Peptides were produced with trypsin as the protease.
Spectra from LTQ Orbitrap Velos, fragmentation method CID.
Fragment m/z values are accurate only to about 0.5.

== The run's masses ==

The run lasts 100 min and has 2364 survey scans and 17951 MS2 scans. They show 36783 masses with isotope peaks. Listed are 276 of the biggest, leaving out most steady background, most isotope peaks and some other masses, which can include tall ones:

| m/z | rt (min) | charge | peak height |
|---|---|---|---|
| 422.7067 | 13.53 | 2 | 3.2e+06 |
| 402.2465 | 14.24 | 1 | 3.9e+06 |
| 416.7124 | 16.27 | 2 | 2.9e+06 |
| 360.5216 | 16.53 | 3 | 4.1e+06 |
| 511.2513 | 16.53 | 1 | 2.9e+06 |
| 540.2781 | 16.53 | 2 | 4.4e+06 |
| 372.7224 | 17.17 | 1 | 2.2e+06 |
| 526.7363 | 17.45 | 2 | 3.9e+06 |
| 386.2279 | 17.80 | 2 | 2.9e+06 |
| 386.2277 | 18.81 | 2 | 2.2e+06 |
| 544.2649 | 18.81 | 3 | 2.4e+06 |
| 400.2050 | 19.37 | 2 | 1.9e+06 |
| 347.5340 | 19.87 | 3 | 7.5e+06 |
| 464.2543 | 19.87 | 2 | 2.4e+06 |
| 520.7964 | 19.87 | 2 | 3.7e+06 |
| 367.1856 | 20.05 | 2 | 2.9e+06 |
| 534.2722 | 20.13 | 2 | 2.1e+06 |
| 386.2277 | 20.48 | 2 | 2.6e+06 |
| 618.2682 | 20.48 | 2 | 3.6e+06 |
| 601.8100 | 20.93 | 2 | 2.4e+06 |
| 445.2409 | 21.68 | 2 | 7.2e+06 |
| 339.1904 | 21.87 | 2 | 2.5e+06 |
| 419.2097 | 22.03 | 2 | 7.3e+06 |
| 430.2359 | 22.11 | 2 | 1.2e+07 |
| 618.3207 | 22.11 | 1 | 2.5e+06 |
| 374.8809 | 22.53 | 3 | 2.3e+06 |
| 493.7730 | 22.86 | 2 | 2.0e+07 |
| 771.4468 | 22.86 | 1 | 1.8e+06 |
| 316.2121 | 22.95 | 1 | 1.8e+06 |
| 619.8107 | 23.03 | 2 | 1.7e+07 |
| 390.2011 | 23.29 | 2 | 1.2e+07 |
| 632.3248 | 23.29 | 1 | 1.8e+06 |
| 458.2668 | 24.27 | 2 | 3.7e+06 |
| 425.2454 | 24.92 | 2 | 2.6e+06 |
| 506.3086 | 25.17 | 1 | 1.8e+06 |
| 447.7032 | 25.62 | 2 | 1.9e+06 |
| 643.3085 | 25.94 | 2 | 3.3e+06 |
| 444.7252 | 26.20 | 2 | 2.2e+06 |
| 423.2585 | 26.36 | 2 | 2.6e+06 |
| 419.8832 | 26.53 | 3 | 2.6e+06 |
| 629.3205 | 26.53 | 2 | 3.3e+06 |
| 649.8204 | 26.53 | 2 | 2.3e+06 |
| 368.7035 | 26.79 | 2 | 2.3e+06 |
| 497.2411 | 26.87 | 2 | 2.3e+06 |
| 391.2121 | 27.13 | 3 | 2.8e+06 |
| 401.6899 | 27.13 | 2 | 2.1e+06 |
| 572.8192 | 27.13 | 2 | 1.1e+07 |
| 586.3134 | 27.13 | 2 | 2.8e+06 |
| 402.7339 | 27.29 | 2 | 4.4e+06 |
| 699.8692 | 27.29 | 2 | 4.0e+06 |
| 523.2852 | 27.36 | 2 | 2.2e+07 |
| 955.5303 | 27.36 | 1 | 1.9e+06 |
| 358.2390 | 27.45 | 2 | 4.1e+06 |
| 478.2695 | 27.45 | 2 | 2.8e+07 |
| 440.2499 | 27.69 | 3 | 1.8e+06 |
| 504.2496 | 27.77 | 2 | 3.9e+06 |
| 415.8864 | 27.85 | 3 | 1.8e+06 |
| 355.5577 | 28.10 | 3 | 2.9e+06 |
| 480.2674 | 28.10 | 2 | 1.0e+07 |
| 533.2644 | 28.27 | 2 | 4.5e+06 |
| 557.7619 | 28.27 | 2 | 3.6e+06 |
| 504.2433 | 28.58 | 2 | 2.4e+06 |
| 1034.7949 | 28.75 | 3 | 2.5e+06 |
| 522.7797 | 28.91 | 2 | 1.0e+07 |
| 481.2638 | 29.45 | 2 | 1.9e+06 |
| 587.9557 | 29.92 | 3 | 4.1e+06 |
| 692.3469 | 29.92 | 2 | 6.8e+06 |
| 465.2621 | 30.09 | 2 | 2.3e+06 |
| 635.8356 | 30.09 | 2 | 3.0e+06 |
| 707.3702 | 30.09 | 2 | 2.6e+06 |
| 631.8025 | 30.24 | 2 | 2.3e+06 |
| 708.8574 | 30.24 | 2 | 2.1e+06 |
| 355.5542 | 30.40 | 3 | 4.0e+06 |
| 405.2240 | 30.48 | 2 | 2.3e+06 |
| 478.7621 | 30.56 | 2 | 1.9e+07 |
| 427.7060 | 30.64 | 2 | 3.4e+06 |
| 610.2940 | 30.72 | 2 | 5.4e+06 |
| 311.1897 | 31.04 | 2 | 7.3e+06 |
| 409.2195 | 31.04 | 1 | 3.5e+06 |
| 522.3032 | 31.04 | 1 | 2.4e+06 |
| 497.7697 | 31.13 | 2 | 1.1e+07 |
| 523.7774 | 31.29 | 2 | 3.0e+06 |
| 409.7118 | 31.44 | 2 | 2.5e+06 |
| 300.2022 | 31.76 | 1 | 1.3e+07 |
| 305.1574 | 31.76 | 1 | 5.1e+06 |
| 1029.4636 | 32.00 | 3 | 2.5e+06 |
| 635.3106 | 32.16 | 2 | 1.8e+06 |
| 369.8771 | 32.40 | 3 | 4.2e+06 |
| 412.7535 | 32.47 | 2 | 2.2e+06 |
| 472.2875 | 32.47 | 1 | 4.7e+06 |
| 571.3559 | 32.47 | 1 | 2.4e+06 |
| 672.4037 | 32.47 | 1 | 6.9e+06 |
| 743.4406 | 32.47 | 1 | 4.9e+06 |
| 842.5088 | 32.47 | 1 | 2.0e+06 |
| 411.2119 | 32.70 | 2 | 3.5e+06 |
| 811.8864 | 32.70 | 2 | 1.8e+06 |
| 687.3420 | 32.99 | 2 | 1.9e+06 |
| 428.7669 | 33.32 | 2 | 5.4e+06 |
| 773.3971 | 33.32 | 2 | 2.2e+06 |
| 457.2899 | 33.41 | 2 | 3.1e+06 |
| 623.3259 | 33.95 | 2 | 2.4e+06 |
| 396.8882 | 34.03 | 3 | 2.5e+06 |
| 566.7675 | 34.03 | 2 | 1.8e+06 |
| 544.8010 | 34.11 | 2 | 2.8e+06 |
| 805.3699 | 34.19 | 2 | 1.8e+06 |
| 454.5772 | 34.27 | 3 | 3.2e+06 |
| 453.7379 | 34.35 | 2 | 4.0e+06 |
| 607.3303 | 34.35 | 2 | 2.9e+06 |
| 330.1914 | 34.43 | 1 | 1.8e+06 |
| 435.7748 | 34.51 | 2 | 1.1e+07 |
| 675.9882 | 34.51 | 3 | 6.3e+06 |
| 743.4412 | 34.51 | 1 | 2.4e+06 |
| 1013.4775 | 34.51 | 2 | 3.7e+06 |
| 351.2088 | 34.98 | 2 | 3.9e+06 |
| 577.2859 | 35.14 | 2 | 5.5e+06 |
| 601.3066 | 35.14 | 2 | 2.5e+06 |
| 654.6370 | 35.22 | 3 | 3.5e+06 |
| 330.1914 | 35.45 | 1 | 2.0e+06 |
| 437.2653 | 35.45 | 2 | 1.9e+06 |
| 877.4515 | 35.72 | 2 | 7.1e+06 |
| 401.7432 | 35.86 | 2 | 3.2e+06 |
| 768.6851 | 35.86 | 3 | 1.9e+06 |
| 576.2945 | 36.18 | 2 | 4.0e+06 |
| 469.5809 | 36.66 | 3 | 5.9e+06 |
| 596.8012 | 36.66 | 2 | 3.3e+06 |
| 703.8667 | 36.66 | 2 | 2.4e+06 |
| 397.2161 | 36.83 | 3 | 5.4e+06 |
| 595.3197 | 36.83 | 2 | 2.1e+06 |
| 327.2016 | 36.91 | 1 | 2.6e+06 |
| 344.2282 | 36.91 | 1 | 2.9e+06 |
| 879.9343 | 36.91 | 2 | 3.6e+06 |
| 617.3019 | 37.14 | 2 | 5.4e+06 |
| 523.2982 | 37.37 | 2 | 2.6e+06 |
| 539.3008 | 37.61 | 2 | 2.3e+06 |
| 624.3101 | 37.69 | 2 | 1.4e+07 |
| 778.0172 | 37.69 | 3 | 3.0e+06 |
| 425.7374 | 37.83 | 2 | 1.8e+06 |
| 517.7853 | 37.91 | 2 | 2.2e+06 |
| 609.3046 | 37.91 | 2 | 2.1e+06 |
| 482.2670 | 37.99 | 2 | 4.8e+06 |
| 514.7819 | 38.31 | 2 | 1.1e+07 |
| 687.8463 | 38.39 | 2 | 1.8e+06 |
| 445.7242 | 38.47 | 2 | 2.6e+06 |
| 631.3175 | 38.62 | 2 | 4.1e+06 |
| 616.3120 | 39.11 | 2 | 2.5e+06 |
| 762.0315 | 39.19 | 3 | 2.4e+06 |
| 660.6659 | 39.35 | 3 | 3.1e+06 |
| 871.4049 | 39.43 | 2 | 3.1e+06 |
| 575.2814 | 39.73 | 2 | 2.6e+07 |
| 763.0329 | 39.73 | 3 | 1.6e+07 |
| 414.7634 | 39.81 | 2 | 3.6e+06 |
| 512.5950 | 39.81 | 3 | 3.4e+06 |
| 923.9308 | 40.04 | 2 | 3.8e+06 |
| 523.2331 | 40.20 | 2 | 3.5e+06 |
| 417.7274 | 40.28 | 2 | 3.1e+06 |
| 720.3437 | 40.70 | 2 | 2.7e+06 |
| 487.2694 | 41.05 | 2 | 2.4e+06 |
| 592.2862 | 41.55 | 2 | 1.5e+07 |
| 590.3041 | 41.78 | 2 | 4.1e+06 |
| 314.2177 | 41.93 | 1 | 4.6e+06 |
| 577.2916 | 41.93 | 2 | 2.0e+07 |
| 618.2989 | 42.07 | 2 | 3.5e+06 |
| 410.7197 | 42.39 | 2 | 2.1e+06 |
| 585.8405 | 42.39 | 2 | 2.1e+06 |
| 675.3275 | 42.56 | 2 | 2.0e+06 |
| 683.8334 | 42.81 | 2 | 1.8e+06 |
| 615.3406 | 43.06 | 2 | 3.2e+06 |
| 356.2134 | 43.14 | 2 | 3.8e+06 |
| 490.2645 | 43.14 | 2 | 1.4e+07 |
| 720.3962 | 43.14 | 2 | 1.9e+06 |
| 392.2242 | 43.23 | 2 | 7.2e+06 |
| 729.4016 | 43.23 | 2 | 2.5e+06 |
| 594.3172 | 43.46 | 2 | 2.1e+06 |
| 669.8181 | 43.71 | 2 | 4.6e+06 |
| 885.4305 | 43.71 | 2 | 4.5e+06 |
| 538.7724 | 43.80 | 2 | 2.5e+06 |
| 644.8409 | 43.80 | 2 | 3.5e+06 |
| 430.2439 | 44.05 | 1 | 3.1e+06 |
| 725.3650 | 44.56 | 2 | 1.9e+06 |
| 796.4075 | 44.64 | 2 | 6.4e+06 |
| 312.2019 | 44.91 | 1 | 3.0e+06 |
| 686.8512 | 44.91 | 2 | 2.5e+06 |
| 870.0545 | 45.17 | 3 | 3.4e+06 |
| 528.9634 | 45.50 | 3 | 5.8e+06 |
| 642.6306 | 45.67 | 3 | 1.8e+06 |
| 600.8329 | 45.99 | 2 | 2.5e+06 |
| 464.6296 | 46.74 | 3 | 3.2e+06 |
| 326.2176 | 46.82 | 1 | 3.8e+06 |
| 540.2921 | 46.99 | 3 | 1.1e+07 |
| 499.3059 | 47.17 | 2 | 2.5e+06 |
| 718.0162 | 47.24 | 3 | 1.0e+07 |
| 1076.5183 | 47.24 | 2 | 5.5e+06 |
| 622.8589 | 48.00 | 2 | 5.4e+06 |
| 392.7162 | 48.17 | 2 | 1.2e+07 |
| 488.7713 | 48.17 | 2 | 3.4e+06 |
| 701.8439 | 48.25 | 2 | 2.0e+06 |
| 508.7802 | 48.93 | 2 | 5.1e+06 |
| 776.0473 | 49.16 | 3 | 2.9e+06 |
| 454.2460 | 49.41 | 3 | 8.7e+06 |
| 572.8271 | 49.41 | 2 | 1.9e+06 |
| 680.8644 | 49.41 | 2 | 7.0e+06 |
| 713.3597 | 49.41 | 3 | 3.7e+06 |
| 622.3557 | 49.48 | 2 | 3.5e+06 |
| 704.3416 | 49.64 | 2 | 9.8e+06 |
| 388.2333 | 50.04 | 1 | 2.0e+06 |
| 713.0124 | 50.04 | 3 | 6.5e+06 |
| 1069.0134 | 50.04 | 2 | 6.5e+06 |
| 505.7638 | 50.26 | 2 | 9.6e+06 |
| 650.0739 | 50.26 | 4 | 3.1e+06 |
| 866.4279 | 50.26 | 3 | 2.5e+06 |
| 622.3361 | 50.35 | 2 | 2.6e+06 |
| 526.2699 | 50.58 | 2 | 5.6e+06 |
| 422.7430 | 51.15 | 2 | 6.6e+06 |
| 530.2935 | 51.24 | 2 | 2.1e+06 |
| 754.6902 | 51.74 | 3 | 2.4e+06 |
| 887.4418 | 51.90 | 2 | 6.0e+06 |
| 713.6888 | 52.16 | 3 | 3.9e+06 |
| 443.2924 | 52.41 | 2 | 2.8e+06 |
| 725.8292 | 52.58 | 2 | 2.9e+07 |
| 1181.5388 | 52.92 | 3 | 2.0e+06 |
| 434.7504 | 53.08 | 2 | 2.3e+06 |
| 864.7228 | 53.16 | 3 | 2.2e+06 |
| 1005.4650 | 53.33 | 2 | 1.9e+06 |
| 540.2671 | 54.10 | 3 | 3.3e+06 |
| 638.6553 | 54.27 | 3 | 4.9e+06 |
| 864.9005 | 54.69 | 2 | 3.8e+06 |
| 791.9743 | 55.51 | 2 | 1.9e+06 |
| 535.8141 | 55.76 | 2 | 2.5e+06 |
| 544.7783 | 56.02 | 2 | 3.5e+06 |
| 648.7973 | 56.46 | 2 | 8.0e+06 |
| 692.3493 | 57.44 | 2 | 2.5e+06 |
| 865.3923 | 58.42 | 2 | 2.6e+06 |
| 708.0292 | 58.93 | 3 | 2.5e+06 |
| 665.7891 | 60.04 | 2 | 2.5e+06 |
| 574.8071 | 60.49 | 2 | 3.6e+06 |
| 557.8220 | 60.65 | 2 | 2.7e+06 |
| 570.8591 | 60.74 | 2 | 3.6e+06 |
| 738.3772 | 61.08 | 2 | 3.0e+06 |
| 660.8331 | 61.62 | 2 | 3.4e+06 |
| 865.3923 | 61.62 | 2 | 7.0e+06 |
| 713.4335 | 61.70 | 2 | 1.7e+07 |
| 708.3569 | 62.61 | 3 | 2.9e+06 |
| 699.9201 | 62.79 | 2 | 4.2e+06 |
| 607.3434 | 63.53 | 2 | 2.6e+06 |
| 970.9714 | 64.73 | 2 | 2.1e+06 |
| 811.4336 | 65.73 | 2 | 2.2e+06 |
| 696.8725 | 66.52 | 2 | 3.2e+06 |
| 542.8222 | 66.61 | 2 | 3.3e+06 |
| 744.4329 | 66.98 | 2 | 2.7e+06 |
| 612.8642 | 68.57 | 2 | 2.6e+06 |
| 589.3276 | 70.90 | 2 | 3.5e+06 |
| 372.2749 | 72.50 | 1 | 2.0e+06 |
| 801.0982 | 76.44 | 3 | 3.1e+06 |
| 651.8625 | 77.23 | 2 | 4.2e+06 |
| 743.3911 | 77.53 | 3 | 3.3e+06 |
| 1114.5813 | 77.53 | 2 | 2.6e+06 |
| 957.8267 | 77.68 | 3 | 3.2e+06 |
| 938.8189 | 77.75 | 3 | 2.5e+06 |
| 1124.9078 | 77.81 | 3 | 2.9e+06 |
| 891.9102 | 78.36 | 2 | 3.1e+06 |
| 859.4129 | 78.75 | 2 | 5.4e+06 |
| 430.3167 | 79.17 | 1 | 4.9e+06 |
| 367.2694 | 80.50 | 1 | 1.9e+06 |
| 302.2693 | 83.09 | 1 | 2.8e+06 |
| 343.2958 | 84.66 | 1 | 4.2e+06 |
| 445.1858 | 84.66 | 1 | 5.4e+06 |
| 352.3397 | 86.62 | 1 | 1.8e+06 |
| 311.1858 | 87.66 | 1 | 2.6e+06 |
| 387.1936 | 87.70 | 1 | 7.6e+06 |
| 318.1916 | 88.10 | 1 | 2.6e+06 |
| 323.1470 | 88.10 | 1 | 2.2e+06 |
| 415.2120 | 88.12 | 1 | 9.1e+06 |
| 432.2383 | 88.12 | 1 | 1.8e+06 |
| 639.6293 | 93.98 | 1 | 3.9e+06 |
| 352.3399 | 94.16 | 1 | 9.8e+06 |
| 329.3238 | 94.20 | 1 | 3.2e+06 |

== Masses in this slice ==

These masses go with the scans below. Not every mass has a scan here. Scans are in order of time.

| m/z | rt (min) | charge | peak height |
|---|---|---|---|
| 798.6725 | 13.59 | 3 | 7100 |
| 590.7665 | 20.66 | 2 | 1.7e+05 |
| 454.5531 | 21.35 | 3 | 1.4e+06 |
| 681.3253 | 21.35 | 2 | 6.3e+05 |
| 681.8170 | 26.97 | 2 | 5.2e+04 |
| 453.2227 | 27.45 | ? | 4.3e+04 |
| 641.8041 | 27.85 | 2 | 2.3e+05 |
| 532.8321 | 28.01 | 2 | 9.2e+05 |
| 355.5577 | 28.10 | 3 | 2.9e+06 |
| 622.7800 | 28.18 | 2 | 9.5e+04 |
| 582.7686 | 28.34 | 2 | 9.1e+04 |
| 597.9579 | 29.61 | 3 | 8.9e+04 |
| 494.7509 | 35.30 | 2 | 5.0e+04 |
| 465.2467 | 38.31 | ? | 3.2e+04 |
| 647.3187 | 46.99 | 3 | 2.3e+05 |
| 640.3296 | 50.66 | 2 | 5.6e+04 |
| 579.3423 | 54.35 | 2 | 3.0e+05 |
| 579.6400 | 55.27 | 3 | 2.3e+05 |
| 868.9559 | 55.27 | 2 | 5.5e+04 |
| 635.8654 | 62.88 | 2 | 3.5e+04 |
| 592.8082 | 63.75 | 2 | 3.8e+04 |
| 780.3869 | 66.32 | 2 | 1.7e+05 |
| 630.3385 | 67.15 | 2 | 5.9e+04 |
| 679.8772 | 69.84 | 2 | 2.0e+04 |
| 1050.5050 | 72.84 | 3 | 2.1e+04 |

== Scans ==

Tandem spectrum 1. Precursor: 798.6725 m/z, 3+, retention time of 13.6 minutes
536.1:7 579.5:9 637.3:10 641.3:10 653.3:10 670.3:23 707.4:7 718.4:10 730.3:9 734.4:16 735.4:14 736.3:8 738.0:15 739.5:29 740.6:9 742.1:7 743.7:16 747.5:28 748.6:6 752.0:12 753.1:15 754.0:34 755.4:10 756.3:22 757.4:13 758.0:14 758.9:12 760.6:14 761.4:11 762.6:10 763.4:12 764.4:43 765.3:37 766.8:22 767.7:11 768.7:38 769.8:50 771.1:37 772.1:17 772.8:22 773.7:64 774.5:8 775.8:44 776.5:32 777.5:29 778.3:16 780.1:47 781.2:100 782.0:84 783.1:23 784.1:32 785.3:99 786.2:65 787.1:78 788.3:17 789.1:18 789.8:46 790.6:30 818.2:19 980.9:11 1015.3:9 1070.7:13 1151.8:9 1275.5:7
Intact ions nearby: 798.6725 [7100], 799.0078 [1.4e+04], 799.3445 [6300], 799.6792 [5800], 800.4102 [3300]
What each peak is: no assignments
Possible peptides: no confident match

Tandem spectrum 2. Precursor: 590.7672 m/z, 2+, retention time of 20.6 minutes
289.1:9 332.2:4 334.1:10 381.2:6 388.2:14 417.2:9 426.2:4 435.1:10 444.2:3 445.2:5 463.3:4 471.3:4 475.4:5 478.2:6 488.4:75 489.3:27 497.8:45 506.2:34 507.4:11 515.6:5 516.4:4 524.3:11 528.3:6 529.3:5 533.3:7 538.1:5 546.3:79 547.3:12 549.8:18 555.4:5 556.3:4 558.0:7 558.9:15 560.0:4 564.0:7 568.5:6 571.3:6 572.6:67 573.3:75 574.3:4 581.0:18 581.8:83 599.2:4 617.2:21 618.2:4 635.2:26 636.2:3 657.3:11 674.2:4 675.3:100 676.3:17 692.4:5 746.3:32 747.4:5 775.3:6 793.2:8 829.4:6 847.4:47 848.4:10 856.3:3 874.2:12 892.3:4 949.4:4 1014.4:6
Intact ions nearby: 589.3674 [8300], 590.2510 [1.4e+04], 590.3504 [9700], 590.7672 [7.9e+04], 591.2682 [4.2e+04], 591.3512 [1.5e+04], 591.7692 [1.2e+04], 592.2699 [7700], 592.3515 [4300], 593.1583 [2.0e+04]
What each peak is: 289.1 (y2) | 334.1 (b3) | 388.2 (y3) | 417.2 (b4-H2O) | 435.1 (b4) | 471.3 (y4-H2O) | 478.2 (a5) | 489.3 (y4) | 497.8 (y9^2) | 506.2 (b5) | 507.4 (b5 M+1) | 524.3 (y10-H2O^2) | 528.3 (y5-H2O) | 533.3 (y10^2) | 546.3 (y5) | 547.3 (y5 M+1) | 581.8 (p-H2O^2) | 617.2 (b6-H2O) | 618.2 (b6-H2O M+1) | 635.2 (b6) | 636.2 (b6 M+1) | 657.3 (y6-H2O) | 674.2 (b7-H2O) | 675.3 (y6) | 676.3 (y6 M+1) | 692.4 (b7) | 746.3 (y7) | 747.4 (y7 M+1) | 775.3 (b8-H2O) | 829.4 (y8-H2O) | 847.4 (y8) | 848.4 (y8 M+1) | 874.2 (b9-H2O) | 892.3 (b9)
Possible peptides:
1. DAM[+15.9949]TAEGTVNR, 0.99

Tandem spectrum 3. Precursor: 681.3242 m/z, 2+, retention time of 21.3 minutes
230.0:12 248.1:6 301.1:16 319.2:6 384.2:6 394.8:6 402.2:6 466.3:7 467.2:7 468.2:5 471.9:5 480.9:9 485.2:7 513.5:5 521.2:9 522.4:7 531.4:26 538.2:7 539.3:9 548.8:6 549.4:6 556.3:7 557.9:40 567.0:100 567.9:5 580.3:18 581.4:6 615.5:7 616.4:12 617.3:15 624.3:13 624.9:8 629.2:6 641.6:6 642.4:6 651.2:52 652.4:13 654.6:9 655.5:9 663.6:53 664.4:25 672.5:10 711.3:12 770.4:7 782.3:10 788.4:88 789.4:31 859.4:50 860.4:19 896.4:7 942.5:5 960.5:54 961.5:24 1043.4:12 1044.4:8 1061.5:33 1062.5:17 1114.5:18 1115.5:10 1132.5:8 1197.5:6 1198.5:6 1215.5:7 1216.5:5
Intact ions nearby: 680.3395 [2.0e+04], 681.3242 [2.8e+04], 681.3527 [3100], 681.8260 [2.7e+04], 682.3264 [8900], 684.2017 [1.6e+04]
What each peak is: 230.0 (b2) | 248.1 (y2) | 301.1 (b3) | 319.2 (y3) | 384.2 (b4-H2O) | 394.8 (y7^2) | 402.2 (b4) | 466.3 (y4) | 480.9 (y9^2) | 485.2 (b5-H2O) | 531.4 (y10^2) | 556.3 (b6-H2O) | 557.9 (b11^2 or y11-H2O^2) | 567.0 (y11^2) | 580.3 (y5) | 581.4 (y5 M+1) | 624.3 (y12^2) | 651.2 (y6) | 652.4 (y6 M+1) | 672.5 (p-H2O^2) | 711.3 (b7) | 770.4 (y7-H2O) | 782.3 (b8) | 788.4 (y7) | 789.4 (y7 M+1) | 859.4 (y8) | 860.4 (y8 M+1) | 896.4 (b9) | 942.5 (y9-H2O) | 960.5 (y9) | 961.5 (y9 M+1) | 1043.4 (b10) | 1061.5 (y10) | 1062.5 (y10 M+1) | 1114.5 (b11) | 1115.5 (b11 M+1) | 1132.5 (y11) | 1197.5 (b12-H2O) | 1215.5 (b12) | 1216.5 (b12 M+1)
Possible peptides:
1. NDATTAHANFATK, 0.99

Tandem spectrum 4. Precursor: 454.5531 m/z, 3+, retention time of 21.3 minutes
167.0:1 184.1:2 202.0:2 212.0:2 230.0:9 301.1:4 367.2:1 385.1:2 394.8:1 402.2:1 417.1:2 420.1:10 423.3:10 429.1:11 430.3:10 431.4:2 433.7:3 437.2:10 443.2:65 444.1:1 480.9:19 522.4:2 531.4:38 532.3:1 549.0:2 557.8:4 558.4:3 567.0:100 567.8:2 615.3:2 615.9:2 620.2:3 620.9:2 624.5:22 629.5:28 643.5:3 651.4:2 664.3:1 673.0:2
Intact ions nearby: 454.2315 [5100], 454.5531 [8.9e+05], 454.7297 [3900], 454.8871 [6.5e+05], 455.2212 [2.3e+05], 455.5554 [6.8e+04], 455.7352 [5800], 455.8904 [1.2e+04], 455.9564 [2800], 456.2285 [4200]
Same neutral mass as scan 3, at another charge and at about the same time. Shared peaks include scan 3's b2, b3, y9^2, y10^2, y11^2 and y12^2.
What each peak is: 202.0 (a2) | 230.0 (b2) | 301.1 (b3) | 480.9 (y9^2) | 531.4 (y10^2) | 567.0 (y11^2) | 624.5 (y12^2)
Possible peptides:
1. NDATTAHANFATK, 0.99

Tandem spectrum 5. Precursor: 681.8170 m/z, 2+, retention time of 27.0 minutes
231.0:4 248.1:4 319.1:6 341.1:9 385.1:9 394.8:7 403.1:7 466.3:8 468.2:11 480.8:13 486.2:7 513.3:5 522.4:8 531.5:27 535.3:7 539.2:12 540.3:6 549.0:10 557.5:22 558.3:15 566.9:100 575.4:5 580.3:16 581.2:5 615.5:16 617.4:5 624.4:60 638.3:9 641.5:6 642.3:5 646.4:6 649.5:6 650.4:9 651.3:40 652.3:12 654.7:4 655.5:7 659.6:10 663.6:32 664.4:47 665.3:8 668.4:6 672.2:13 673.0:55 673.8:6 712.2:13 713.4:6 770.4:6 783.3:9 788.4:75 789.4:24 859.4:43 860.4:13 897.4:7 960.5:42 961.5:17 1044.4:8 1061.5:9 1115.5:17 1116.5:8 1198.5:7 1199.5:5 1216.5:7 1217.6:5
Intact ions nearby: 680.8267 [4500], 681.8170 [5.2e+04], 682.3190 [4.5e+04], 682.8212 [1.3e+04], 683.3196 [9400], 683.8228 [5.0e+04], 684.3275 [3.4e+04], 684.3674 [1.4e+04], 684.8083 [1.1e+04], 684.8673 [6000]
Relative to scan 4, the neutral mass is about 0.98 Da heavier. The peaks in common include that scan's y9^2, y10^2, y11^2 and y12^2.
What each peak is: 231.0 (b2) | 248.1 (y2) | 319.1 (y3) | 385.1 (b4-H2O) | 394.8 (y7^2) | 403.1 (b4) | 466.3 (y4) | 480.8 (y9^2) | 486.2 (b5-H2O) | 531.5 (y10^2) | 566.9 (y11^2) | 580.3 (y5) | 581.2 (y5 M+1) | 615.5 (y12-H2O^2) | 624.4 (y12^2) | 651.3 (y6) | 652.3 (y6 M+1) | 673.0 (p-H2O^2) | 712.2 (b7) | 713.4 (b7 M+1) | 770.4 (y7-H2O) | 783.3 (b8) | 788.4 (y7) | 789.4 (y7 M+1) | 859.4 (y8) | 860.4 (y8 M+1) | 897.4 (b9) | 960.5 (y9) | 961.5 (y9 M+1) | 1044.4 (b10) | 1061.5 (y10) | 1115.5 (b11) | 1116.5 (b11 M+1) | 1198.5 (b12-H2O) | 1216.5 (b12) | 1217.6 (b12 M+1)
Possible peptides:
1. N[+0.9840]DATTAHANFATK, 0.99

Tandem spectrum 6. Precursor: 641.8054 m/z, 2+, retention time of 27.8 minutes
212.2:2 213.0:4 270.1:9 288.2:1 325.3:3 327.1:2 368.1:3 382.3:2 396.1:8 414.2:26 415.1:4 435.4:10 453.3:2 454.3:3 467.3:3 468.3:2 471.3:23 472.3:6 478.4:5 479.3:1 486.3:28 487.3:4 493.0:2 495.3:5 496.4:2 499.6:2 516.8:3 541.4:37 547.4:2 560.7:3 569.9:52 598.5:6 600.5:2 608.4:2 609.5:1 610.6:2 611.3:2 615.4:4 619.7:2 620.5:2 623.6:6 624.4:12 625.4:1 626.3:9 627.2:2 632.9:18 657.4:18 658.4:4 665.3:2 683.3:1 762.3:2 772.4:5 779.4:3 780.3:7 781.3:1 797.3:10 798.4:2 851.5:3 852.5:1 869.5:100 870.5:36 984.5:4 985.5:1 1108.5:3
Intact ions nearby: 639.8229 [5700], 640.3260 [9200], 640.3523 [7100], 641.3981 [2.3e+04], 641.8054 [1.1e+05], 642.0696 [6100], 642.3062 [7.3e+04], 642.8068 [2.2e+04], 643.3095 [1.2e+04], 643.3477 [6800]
What each peak is: 270.1 (y2-H2O) | 288.2 (y2) | 396.1 (b5-H2O) | 414.2 (b5) | 415.1 (b5 M+1) | 435.4 (y8^2) | 486.3 (y4) | 487.3 (y4 M+1) | 541.4 (y10^2) | 569.9 (y11^2) | 598.5 (y12^2) | 600.5 (y5) | 626.3 (b7) | 627.2 (b7 M+1) | 632.9 (p-H2O^2) | 657.4 (y6) | 658.4 (y6 M+1) | 772.4 (y7) | 779.4 (b9-H2O) | 780.3 (b9-NH3) | 781.3 (b9-NH3 M+1) | 797.3 (b9) | 798.4 (b9 M+1) | 851.5 (y8-H2O) | 869.5 (y8) | 870.5 (y8 M+1) | 984.5 (y9) | 985.5 (y9 M+1) | 1108.5 (b12)
Possible peptides:
1. SGGPDPDGNPTLR, 0.99

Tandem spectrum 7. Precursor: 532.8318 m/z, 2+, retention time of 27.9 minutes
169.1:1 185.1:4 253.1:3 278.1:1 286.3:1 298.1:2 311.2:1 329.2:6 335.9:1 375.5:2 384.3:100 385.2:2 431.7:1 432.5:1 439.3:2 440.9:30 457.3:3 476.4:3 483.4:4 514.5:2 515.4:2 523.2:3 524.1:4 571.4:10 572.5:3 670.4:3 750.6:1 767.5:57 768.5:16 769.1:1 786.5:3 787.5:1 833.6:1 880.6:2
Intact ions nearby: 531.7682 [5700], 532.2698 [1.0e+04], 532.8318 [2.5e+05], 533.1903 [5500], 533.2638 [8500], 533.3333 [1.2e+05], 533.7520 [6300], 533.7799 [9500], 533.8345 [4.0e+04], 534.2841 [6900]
What each peak is: 185.1 (b2) | 298.1 (b3) | 329.2 (y3) | 384.3 (y7^2) | 439.3 (y4-H2O) | 440.9 (y8^2) | 457.3 (y4) | 524.1 (p-H2O^2) | 571.4 (y5) | 572.5 (y5 M+1) | 670.4 (y6) | 767.5 (y7) | 768.5 (y7 M+1) | 833.6 (b8)
Possible peptides:
1. LAIPVNKPGR, 0.99

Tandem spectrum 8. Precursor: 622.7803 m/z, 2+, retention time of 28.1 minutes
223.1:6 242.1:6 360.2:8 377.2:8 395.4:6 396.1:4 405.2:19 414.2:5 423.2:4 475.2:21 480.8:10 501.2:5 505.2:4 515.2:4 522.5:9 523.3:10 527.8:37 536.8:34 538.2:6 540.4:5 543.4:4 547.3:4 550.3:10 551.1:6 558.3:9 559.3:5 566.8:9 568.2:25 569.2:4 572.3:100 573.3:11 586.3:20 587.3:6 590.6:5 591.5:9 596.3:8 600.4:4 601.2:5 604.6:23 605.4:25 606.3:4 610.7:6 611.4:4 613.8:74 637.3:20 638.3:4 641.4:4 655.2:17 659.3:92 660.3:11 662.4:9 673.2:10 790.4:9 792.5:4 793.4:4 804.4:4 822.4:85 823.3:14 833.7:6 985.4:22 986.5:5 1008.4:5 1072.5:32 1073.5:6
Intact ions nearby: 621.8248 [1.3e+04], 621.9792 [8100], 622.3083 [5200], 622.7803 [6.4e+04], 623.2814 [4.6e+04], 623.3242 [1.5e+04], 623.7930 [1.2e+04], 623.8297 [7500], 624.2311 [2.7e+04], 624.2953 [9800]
What each peak is: 242.1 (b3-H2O) | 360.2 (y3) | 405.2 (b4-H2O) | 423.2 (b4) | 475.2 (y4) | 527.8 (y9-H2O^2) | 536.8 (y9^2) | 558.3 (a5) | 568.2 (b5-H2O) | 569.2 (b5-H2O M+1) | 572.3 (y5) | 573.3 (y5 M+1) | 586.3 (b5) | 587.3 (b5 M+1) | 613.8 (p-H2O^2) | 641.4 (y6-H2O) | 655.2 (b6-H2O) | 659.3 (y6) | 660.3 (y6 M+1) | 673.2 (b6) | 804.4 (y7-H2O) | 822.4 (y7) | 823.3 (y7 M+1) | 985.4 (y8) | 986.5 (y8 M+1) | 1072.5 (y9) | 1073.5 (y9 M+1)
Possible peptides:
1. TASYYSPN[+0.9840]GQR, 0.95

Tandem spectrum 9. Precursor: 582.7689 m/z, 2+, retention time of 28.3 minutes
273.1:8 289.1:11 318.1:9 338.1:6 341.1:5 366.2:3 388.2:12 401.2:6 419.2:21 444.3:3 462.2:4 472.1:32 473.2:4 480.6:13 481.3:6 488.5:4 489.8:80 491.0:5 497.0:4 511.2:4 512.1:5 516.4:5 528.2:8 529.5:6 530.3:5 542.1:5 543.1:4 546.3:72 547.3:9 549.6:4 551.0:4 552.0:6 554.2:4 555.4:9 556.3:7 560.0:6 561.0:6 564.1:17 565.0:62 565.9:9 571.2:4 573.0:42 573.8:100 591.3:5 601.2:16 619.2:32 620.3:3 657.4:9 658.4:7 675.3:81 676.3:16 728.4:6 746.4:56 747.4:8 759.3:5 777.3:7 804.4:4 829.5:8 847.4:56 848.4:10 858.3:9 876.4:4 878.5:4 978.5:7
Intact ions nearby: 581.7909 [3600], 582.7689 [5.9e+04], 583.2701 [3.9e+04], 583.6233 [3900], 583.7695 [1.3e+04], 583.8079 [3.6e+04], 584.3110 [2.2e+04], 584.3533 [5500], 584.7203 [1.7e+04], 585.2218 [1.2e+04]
Against scan 2, this peptide measures about 16.00 Da lighter. The peaks in common include that scan's y2, y3, y5, y6, y7 and y8. Shifted by that mass: scan 2's b3 to 318.1, b4 to 419.2, b6 to 619.2, b7 to 676.3, b9 to 876.4.
What each peak is: 289.1 (y2) | 318.1 (b3) | 338.1 (y6^2) | 388.2 (y3) | 401.2 (b4-H2O) | 419.2 (b4) | 462.2 (a5) | 472.1 (b5-H2O) | 473.2 (b5-H2O M+1) | 489.8 (y9^2) | 528.2 (y5-H2O) | 546.3 (y5) | 547.3 (y5 M+1) | 573.8 (p-H2O^2) | 591.3 (a6) | 601.2 (b6-H2O) | 619.2 (b6) | 620.3 (b6 M+1) | 657.4 (y6-H2O) | 675.3 (y6) | 676.3 (b7) | 728.4 (y7-H2O) | 746.4 (y7) | 747.4 (y7 M+1) | 759.3 (b8-H2O) | 777.3 (b8) | 829.5 (y8-H2O) | 847.4 (y8) | 848.4 (y8 M+1) | 858.3 (b9-H2O) | 876.4 (b9) | 978.5 (y9)
Possible peptides:
1. DAMTAEGTVNR, 0.99

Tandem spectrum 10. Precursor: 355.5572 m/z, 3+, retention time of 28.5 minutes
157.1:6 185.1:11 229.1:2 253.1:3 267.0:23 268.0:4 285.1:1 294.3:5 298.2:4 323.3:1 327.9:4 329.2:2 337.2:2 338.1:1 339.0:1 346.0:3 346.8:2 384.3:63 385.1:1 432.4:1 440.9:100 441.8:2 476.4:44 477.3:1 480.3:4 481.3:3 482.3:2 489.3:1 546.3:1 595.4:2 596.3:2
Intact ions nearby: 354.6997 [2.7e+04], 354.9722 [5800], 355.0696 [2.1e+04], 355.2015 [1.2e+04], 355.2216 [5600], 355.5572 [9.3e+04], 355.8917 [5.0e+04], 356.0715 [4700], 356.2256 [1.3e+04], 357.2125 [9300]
The same neutral mass as scan 7, at another charge. Shared peaks include that scan's b2, b3, y7^2 and y8^2.
What each peak is: 185.1 (b2) | 294.3 (y8^3) | 298.2 (b3) | 384.3 (y7^2) | 440.9 (y8^2) | 476.4 (y9^2)
Possible peptides:
1. LAIPVNKPGR, 0.99

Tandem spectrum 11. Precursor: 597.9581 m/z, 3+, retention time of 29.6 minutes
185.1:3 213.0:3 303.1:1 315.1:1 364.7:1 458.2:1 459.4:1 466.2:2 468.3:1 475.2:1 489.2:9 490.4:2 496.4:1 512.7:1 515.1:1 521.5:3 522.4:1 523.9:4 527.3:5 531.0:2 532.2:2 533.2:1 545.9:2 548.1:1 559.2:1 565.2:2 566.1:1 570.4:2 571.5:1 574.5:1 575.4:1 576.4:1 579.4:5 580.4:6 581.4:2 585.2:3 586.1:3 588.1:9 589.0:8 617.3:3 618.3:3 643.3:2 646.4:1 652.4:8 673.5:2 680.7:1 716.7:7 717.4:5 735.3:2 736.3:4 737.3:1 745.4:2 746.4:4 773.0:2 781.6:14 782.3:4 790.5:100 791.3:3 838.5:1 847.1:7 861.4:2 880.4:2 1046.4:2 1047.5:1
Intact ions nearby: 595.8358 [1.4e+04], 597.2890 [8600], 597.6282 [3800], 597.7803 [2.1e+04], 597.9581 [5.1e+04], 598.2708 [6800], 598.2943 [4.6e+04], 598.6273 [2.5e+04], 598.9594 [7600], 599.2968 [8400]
What each peak is: 185.1 (a2) | 213.0 (b2) | 489.2 (y4) | 490.4 (y4 M+1) | 523.9 (b9^2) | 531.0 (y9^2) | 579.4 (b10-H2O^2) | 588.1 (b10^2) | 617.3 (y5) | 652.4 (b11^2) | 673.5 (y11^2) | 736.3 (b13-H2O^2) | 745.4 (b13^2) | 746.4 (y6) | 781.6 (y13-H2O^2) | 790.5 (y13^2) | 847.1 (y14^2) | 861.4 (b7)
Possible peptides:
1. VLFSREEGQQ[+0.9840]QGEQR, 0.50
2. VLFSREEGQQQ[+0.9840]GEQR, 0.45

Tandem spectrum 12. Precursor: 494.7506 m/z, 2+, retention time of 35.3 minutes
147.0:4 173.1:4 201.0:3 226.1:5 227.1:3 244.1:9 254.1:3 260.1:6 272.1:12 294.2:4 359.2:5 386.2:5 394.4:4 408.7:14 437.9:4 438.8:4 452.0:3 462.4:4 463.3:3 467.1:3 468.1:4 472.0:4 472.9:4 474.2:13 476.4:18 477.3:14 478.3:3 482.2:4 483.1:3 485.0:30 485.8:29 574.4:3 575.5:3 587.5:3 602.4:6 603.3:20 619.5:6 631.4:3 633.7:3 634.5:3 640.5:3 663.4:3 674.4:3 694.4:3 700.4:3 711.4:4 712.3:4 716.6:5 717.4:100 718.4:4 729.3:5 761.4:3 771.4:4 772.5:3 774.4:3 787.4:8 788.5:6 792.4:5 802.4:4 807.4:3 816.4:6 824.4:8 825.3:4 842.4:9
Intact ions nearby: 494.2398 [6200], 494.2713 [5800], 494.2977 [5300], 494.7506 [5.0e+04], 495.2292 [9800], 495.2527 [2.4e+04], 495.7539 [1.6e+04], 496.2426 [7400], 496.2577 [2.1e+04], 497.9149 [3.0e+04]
What each peak is: 147.0 (y1) | 173.1 (b2) | 244.1 (a3) | 254.1 (b3-H2O) | 260.1 (y2) | 272.1 (b3) | 359.2 (y3) | 386.2 (b4) | 408.7 (y7^2) | 474.2 (y4) | 603.3 (y5) | 700.4 (y6-NH3) | 712.3 (b7-NH3) | 717.4 (y6) | 718.4 (y6 M+1) | 729.3 (b7) | 816.4 (y7) | 824.4 (b8-H2O) | 842.4 (b8)
Possible peptides:
1. DGVNEDVIK, 0.99

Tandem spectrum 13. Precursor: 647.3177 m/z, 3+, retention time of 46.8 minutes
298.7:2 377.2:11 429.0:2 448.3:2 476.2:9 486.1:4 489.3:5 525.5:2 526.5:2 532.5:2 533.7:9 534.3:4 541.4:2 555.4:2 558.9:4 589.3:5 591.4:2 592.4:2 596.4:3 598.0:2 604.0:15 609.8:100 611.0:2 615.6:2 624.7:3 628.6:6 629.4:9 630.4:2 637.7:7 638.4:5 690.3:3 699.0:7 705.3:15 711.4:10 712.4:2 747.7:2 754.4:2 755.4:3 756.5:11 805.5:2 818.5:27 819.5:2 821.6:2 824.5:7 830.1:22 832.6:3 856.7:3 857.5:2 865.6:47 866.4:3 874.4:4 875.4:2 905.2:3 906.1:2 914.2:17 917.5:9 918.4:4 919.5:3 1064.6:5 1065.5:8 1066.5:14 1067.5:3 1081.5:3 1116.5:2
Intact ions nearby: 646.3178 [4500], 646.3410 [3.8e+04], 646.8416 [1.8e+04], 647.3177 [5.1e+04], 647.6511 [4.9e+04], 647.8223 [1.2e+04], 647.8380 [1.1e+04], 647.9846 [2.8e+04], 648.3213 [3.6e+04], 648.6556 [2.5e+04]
What each peak is: 298.7 (y5^2) | 533.7 (y9^2) | 558.9 (b10^2) | 591.4 (y10^2) | 596.4 (y5) | 609.8 (y16^3) | 699.0 (y12^2) | 711.4 (y6) | 712.4 (y6 M+1) | 756.5 (y13^2) | 824.5 (y7) | 830.1 (y14^2) | 865.6 (y15^2) | 874.4 (b8) | 875.4 (b8 M+1) | 914.2 (y16^2) | 1066.5 (y9) | 1067.5 (y9 M+1) | 1116.5 (b10)
Possible peptides:
1. LPAFDNTDNQLDSAYKK, 0.99

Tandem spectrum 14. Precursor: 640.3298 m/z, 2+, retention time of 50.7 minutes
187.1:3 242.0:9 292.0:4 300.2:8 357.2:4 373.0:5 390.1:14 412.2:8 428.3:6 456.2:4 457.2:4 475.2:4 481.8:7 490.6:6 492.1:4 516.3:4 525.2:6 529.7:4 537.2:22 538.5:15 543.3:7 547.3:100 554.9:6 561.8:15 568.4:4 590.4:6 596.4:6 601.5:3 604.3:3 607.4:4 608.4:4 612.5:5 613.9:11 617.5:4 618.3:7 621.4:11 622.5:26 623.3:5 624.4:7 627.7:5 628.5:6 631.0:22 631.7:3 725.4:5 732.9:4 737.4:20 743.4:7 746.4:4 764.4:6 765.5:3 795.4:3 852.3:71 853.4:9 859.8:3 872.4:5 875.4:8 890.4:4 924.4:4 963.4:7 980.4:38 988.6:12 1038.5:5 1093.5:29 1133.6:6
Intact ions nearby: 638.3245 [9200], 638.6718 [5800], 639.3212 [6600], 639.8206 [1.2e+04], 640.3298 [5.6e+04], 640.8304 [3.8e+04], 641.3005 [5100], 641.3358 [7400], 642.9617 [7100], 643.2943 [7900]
What each peak is: 187.1 (b2) | 300.2 (b3) | 390.1 (y3) | 428.3 (b4) | 525.2 (b5-H2O) | 537.2 (y4) | 538.5 (y9-H2O^2) | 543.3 (b5) | 547.3 (y9^2) | 624.4 (b6-H2O) | 631.0 (p-H2O^2) | 725.4 (b7-H2O) | 737.4 (y6) | 743.4 (b7) | 852.3 (y7) | 853.4 (y7 M+1) | 872.4 (b8-H2O) | 890.4 (b8) | 963.4 (y8-NH3) | 980.4 (y8) | 1093.5 (y9) | 1133.6 (b10)
Possible peptides:
1. SVLQDVTFNEK, 0.99

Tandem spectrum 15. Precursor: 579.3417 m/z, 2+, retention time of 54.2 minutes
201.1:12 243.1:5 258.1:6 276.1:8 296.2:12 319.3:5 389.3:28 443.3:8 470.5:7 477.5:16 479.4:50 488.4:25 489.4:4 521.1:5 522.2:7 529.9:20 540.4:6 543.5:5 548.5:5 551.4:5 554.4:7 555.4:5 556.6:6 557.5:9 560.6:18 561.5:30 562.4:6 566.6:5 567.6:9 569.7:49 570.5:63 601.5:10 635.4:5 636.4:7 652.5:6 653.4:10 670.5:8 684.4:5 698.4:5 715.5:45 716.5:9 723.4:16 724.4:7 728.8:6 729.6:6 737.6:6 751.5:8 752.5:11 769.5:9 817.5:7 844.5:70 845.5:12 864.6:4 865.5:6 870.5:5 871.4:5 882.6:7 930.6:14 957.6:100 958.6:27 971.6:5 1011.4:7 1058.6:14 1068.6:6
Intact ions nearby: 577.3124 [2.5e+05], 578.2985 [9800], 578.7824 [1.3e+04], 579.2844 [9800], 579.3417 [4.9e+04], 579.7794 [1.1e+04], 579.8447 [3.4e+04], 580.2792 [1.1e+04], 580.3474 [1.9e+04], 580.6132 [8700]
What each peak is: 201.1 (b2) | 258.1 (y2-H2O) | 276.1 (y2) | 296.2 (b3-H2O) | 389.3 (y3) | 443.3 (b4) | 479.4 (y8^2) | 488.4 (y4) | 489.4 (y4 M+1) | 529.9 (y9^2) | 540.4 (b5-NH3) | 557.5 (b5) | 570.5 (p-H2O^2) | 601.5 (y5) | 652.5 (b6-H2O) | 653.4 (b6-NH3) | 670.5 (b6) | 698.4 (y6-NH3) | 715.5 (y6) | 716.5 (y6 M+1) | 751.5 (b7-H2O) | 752.5 (b7-NH3) | 769.5 (b7) | 844.5 (y7) | 845.5 (y7 M+1) | 864.6 (b8-H2O) | 865.5 (b8-NH3) | 882.6 (b8) | 957.6 (y8) | 958.6 (y8 M+1) | 1058.6 (y9)
Possible peptides:
1. VTIENLVIEK, 0.99

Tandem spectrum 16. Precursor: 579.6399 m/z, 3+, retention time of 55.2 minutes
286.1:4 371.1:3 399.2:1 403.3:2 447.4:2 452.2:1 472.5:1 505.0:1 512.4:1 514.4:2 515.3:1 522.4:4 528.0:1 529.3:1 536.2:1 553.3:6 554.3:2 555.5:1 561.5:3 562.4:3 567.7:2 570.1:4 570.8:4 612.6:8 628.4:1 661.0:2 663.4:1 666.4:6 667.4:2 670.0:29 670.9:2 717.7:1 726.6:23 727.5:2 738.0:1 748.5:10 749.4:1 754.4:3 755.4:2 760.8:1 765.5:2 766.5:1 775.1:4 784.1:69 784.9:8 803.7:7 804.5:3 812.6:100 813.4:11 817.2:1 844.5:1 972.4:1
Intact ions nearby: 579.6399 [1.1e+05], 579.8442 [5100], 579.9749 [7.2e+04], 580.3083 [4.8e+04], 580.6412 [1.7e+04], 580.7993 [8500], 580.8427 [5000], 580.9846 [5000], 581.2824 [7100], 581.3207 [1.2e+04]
What each peak is: 286.1 (b3) | 514.4 (b5) | 553.3 (y5) | 554.3 (y5 M+1) | 612.6 (y11^2) | 661.0 (y12-H2O^2) | 666.4 (y6) | 667.4 (y6 M+1) | 670.0 (y12^2) | 726.6 (y13^2) | 748.5 (y7-NH3) | 749.4 (y7-NH3 M+1) | 784.1 (y14^2) | 812.6 (y15^2)
Possible peptides:
1. LGDIDNTDKVLTFGTK, 0.99

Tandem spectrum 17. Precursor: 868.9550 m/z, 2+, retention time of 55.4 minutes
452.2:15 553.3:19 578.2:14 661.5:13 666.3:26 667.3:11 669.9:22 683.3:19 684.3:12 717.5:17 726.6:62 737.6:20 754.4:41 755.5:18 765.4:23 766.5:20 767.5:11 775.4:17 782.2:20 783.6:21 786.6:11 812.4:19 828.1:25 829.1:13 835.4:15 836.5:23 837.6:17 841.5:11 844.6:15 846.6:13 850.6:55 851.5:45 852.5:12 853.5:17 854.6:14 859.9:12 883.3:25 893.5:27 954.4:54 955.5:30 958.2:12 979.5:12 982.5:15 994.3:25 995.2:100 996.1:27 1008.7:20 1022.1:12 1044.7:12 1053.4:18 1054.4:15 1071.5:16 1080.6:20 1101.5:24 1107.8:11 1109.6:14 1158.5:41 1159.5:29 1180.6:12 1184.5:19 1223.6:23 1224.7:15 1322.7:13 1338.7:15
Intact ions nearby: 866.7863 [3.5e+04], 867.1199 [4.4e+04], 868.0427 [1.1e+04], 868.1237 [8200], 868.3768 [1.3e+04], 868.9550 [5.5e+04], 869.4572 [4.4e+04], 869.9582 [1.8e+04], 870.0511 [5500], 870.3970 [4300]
Same neutral mass as scan 16, at another charge and at about the same time. The peaks in common include that scan's y5, y6, y12^2, y13^2 and y15^2.
What each peak is: 452.2 (y4) | 553.3 (y5) | 666.3 (y6) | 667.3 (y6 M+1) | 669.9 (y12^2) | 726.6 (y13^2) | 765.4 (y7) | 812.4 (y15^2) | 859.9 (p-H2O^2) | 893.5 (y8) | 954.4 (b9-H2O) | 955.5 (b9-H2O M+1) | 1071.5 (b10) | 1109.6 (y10) | 1184.5 (b11) | 1223.6 (y11) | 1224.7 (y11 M+1) | 1338.7 (y12)
Possible peptides:
1. LGDIDNTDKVLTFGTK, 0.99

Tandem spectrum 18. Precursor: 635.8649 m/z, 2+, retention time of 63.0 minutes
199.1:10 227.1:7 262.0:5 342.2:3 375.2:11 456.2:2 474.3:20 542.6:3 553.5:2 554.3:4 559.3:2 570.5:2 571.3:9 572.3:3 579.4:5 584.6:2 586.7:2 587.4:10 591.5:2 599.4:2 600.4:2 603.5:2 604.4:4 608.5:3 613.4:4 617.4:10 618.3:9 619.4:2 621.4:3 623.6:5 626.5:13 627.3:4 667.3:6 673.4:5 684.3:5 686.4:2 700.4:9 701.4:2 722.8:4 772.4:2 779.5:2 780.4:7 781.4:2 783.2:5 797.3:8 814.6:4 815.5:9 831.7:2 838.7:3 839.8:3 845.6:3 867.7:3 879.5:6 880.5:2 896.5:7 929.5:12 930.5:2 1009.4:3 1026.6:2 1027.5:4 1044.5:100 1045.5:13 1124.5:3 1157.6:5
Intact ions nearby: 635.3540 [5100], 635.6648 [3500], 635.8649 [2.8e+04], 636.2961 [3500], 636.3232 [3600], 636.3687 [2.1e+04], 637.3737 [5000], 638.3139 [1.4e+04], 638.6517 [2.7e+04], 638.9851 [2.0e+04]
What each peak is: 199.1 (a2) | 227.1 (b2) | 262.0 (y2) | 342.2 (b3) | 375.2 (y3) | 474.3 (y4) | 571.3 (b5) | 572.3 (b5 M+1) | 579.4 (y10^2) | 587.4 (y5) | 626.5 (p-H2O^2) | 667.3 (b6-NH3) | 684.3 (b6) | 700.4 (y6) | 701.4 (y6 M+1) | 780.4 (b7-NH3) | 781.4 (b7-NH3 M+1) | 815.5 (y7) | 879.5 (b8-NH3) | 880.5 (b8-NH3 M+1) | 896.5 (b8) | 929.5 (y8) | 930.5 (y8 M+1) | 1026.6 (y9-H2O) | 1027.5 (y9-NH3) | 1044.5 (y9) | 1045.5 (y9 M+1) | 1124.5 (b10) | 1157.6 (y10)
Possible peptides:
1. LIDNDLIVLDK, 0.99

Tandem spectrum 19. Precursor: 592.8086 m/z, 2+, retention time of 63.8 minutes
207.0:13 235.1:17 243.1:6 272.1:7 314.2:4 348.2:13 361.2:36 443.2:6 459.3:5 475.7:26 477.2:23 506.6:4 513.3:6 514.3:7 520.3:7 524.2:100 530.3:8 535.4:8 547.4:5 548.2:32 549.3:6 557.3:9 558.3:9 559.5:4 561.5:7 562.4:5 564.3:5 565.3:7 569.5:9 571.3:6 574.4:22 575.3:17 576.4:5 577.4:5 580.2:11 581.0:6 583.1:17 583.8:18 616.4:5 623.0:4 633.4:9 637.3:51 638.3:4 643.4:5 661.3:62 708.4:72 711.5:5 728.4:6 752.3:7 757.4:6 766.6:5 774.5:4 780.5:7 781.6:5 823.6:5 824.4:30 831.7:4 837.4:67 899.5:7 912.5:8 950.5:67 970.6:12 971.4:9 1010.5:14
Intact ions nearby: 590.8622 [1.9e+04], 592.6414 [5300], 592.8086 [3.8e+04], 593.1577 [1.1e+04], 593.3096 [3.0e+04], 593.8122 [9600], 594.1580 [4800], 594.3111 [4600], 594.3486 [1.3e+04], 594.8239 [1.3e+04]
What each peak is: 207.0 (a2) | 235.1 (b2) | 348.2 (b3) | 361.2 (y2) | 459.3 (b4-H2O) | 475.7 (y7^2) | 477.2 (b4) | 524.2 (y3) | 530.3 (b5-H2O) | 548.2 (b5) | 549.3 (b5 M+1) | 557.3 (y8^2) | 583.8 (p-H2O^2) | 637.3 (y4) | 638.3 (y4 M+1) | 643.4 (b6-H2O) | 661.3 (b6) | 708.4 (y5) | 824.4 (b7) | 837.4 (y6) | 950.5 (y7) | 1010.5 (b8)
Possible peptides:
1. AYLEALYWR, 0.99

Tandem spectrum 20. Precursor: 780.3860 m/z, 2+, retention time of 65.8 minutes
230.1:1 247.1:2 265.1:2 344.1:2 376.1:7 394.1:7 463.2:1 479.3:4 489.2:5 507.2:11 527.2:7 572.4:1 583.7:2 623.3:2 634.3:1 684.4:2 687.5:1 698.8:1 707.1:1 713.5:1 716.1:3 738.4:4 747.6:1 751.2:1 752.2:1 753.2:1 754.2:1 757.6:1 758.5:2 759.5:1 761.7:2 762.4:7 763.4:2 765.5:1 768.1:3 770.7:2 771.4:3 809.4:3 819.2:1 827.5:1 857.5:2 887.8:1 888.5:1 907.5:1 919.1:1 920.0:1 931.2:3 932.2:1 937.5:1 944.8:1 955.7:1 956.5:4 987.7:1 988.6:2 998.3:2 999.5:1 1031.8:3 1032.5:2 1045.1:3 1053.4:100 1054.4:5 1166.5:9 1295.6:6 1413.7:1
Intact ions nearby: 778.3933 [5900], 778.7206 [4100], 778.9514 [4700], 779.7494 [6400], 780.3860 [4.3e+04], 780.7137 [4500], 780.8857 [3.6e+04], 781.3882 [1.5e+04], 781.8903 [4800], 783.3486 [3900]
What each peak is: 247.1 (b2-H2O) | 376.1 (b3-H2O) | 394.1 (b3) | 489.2 (b4-H2O) | 507.2 (b4) | 527.2 (y9^2) | 583.7 (y10^2) | 623.3 (y5) | 738.4 (y6) | 771.4 (p-H2O^2) | 809.4 (y7) | 956.5 (y8) | 1053.4 (y9) | 1054.4 (y9 M+1) | 1166.5 (y10) | 1295.6 (y11)
Possible peptides:
1. YTELPFADEYALK, 0.99

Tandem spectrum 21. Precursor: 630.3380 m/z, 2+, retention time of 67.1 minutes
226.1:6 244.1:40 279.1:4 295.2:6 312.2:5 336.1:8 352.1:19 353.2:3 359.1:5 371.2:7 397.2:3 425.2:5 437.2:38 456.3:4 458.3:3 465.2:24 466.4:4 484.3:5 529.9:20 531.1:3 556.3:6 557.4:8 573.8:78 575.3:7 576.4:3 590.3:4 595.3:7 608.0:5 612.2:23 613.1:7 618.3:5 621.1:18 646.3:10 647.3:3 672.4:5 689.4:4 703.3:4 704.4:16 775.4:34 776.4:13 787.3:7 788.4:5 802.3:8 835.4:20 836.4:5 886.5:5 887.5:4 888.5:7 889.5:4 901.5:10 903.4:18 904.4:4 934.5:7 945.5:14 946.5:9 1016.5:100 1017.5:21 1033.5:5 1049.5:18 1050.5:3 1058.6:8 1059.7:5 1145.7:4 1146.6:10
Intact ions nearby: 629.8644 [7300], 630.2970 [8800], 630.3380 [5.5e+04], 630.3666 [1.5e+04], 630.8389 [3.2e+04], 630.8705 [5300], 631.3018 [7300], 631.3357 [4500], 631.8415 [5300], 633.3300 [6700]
What each peak is: 226.1 (y2-H2O) | 244.1 (y2) | 279.1 (y5^2) | 359.1 (y3) | 397.2 (a4) | 425.2 (b4) | 458.3 (y4) | 556.3 (b5) | 557.4 (y5) | 573.8 (y10^2) | 621.1 (p-H2O^2) | 703.3 (b6) | 704.4 (y6) | 802.3 (b7) | 835.4 (y7) | 836.4 (y7 M+1) | 901.5 (b8) | 934.5 (y8) | 1016.5 (b9) | 1017.5 (b9 M+1) | 1049.5 (y9) | 1050.5 (y9 M+1) | 1146.6 (y10)
Possible peptides:
1. IPDVMFVVDPK, 0.99

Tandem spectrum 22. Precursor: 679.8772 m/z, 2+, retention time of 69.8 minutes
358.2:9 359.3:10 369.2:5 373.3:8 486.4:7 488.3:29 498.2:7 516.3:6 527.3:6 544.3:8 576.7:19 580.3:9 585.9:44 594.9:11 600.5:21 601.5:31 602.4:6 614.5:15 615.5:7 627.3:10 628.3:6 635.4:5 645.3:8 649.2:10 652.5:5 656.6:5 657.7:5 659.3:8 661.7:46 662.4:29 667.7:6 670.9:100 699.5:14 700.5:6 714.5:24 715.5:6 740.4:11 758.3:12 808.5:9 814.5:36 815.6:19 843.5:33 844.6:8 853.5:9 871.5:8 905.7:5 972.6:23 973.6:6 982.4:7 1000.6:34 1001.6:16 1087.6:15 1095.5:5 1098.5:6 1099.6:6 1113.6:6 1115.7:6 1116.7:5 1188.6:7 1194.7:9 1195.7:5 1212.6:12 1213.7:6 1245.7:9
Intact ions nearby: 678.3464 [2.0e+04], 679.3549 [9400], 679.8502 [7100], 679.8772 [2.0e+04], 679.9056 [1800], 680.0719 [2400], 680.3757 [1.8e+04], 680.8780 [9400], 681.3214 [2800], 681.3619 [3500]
What each peak is: 358.2 (y6^2) | 359.3 (y3) | 369.2 (b4-H2O) | 488.3 (y4) | 498.2 (b5-H2O) | 516.3 (b5) | 544.3 (y9^2) | 585.9 (y10-H2O^2) | 594.9 (y10^2) | 601.5 (y5) | 602.4 (y5 M+1) | 614.5 (y11-H2O^2) | 627.3 (b6-H2O) | 645.3 (b6) | 670.9 (p-H2O^2) | 714.5 (y6) | 715.5 (y6 M+1) | 740.4 (b7-H2O) | 758.3 (b7) | 843.5 (y7) | 844.6 (y7 M+1) | 853.5 (b8-H2O) | 871.5 (b8) | 972.6 (y8) | 973.6 (y8 M+1) | 982.4 (b9-H2O) | 1000.6 (b9) | 1001.6 (b9 M+1) | 1087.6 (y9) | 1095.5 (b10-H2O) | 1113.6 (b10) | 1188.6 (y10) | 1194.7 (b11-H2O) | 1212.6 (b11) | 1213.7 (b11 M+1) | 1245.7 (y11)
Possible peptides:
1. LGTDEELLELVK, 0.99

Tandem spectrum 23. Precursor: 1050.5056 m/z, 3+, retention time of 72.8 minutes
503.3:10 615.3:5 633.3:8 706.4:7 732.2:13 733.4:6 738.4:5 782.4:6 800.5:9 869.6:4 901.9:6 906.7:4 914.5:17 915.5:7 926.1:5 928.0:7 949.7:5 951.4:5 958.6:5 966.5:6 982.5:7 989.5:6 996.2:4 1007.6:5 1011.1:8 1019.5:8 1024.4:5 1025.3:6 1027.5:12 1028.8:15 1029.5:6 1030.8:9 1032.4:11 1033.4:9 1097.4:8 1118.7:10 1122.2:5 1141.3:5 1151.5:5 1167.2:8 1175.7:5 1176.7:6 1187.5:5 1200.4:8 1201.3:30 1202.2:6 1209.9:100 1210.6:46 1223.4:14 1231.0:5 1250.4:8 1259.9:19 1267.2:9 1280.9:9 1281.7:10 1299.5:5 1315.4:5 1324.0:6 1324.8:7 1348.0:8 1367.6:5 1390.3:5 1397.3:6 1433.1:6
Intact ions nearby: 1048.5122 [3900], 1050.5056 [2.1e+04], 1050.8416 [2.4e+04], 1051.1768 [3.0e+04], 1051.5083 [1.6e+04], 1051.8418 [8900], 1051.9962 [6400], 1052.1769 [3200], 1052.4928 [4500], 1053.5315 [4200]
What each peak is: 503.3 (y5) | 633.3 (b6) | 732.2 (b7) | 733.4 (b7 M+1) | 782.4 (y8-H2O) | 800.5 (y8) | 914.5 (y9) | 915.5 (y9 M+1) | 926.1 (y18^2) | 982.5 (y19^2) | 1027.5 (y10) | 1118.7 (b21^2) | 1175.7 (b22^2) | 1209.9 (y23^2) | 1250.4 (y24-H2O^2 or y24-NH3^2) | 1280.9 (b24^2) | 1281.7 (b12-H2O) | 1299.5 (b12) | 1397.3 (y26^2)
Possible peptides:
1. AADVFEVPNDQLGQM[+15.9949]AEAGYINPLSPSATK, 0.90

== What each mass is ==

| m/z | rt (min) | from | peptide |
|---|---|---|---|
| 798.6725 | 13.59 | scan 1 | no label |
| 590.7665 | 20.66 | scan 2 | DAM[+15.9949]TAEGTVNR |
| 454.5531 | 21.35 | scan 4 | NDATTAHANFATK |
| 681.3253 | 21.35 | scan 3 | NDATTAHANFATK |
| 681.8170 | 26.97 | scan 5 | N[+0.9840]DATTAHANFATK |
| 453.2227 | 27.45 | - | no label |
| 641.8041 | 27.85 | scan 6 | SGGPDPDGNPTLR |
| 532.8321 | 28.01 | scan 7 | LAIPVNKPGR |
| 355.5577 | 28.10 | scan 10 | LAIPVNKPGR |
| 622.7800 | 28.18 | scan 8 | TASYYSPN[+0.9840]GQR |
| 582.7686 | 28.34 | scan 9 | DAMTAEGTVNR |
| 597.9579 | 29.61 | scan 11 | VLFSREEGQQ[+0.9840]QGEQR (site uncertain) |
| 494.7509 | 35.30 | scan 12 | DGVNEDVIK |
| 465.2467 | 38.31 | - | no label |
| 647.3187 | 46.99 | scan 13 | LPAFDNTDNQLDSAYKK |
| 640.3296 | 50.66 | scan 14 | SVLQDVTFNEK |
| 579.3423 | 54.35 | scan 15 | VTIENLVIEK |
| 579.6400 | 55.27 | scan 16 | LGDIDNTDKVLTFGTK |
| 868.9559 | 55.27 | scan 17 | LGDIDNTDKVLTFGTK |
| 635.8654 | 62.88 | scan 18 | LIDNDLIVLDK |
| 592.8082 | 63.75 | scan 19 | AYLEALYWR |
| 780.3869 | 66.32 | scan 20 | YTELPFADEYALK |
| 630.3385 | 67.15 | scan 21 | IPDVMFVVDPK |
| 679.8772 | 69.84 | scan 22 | LGTDEELLELVK |
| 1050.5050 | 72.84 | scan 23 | AADVFEVPNDQLGQM[+15.9949]AEAGYINPLSPSATK |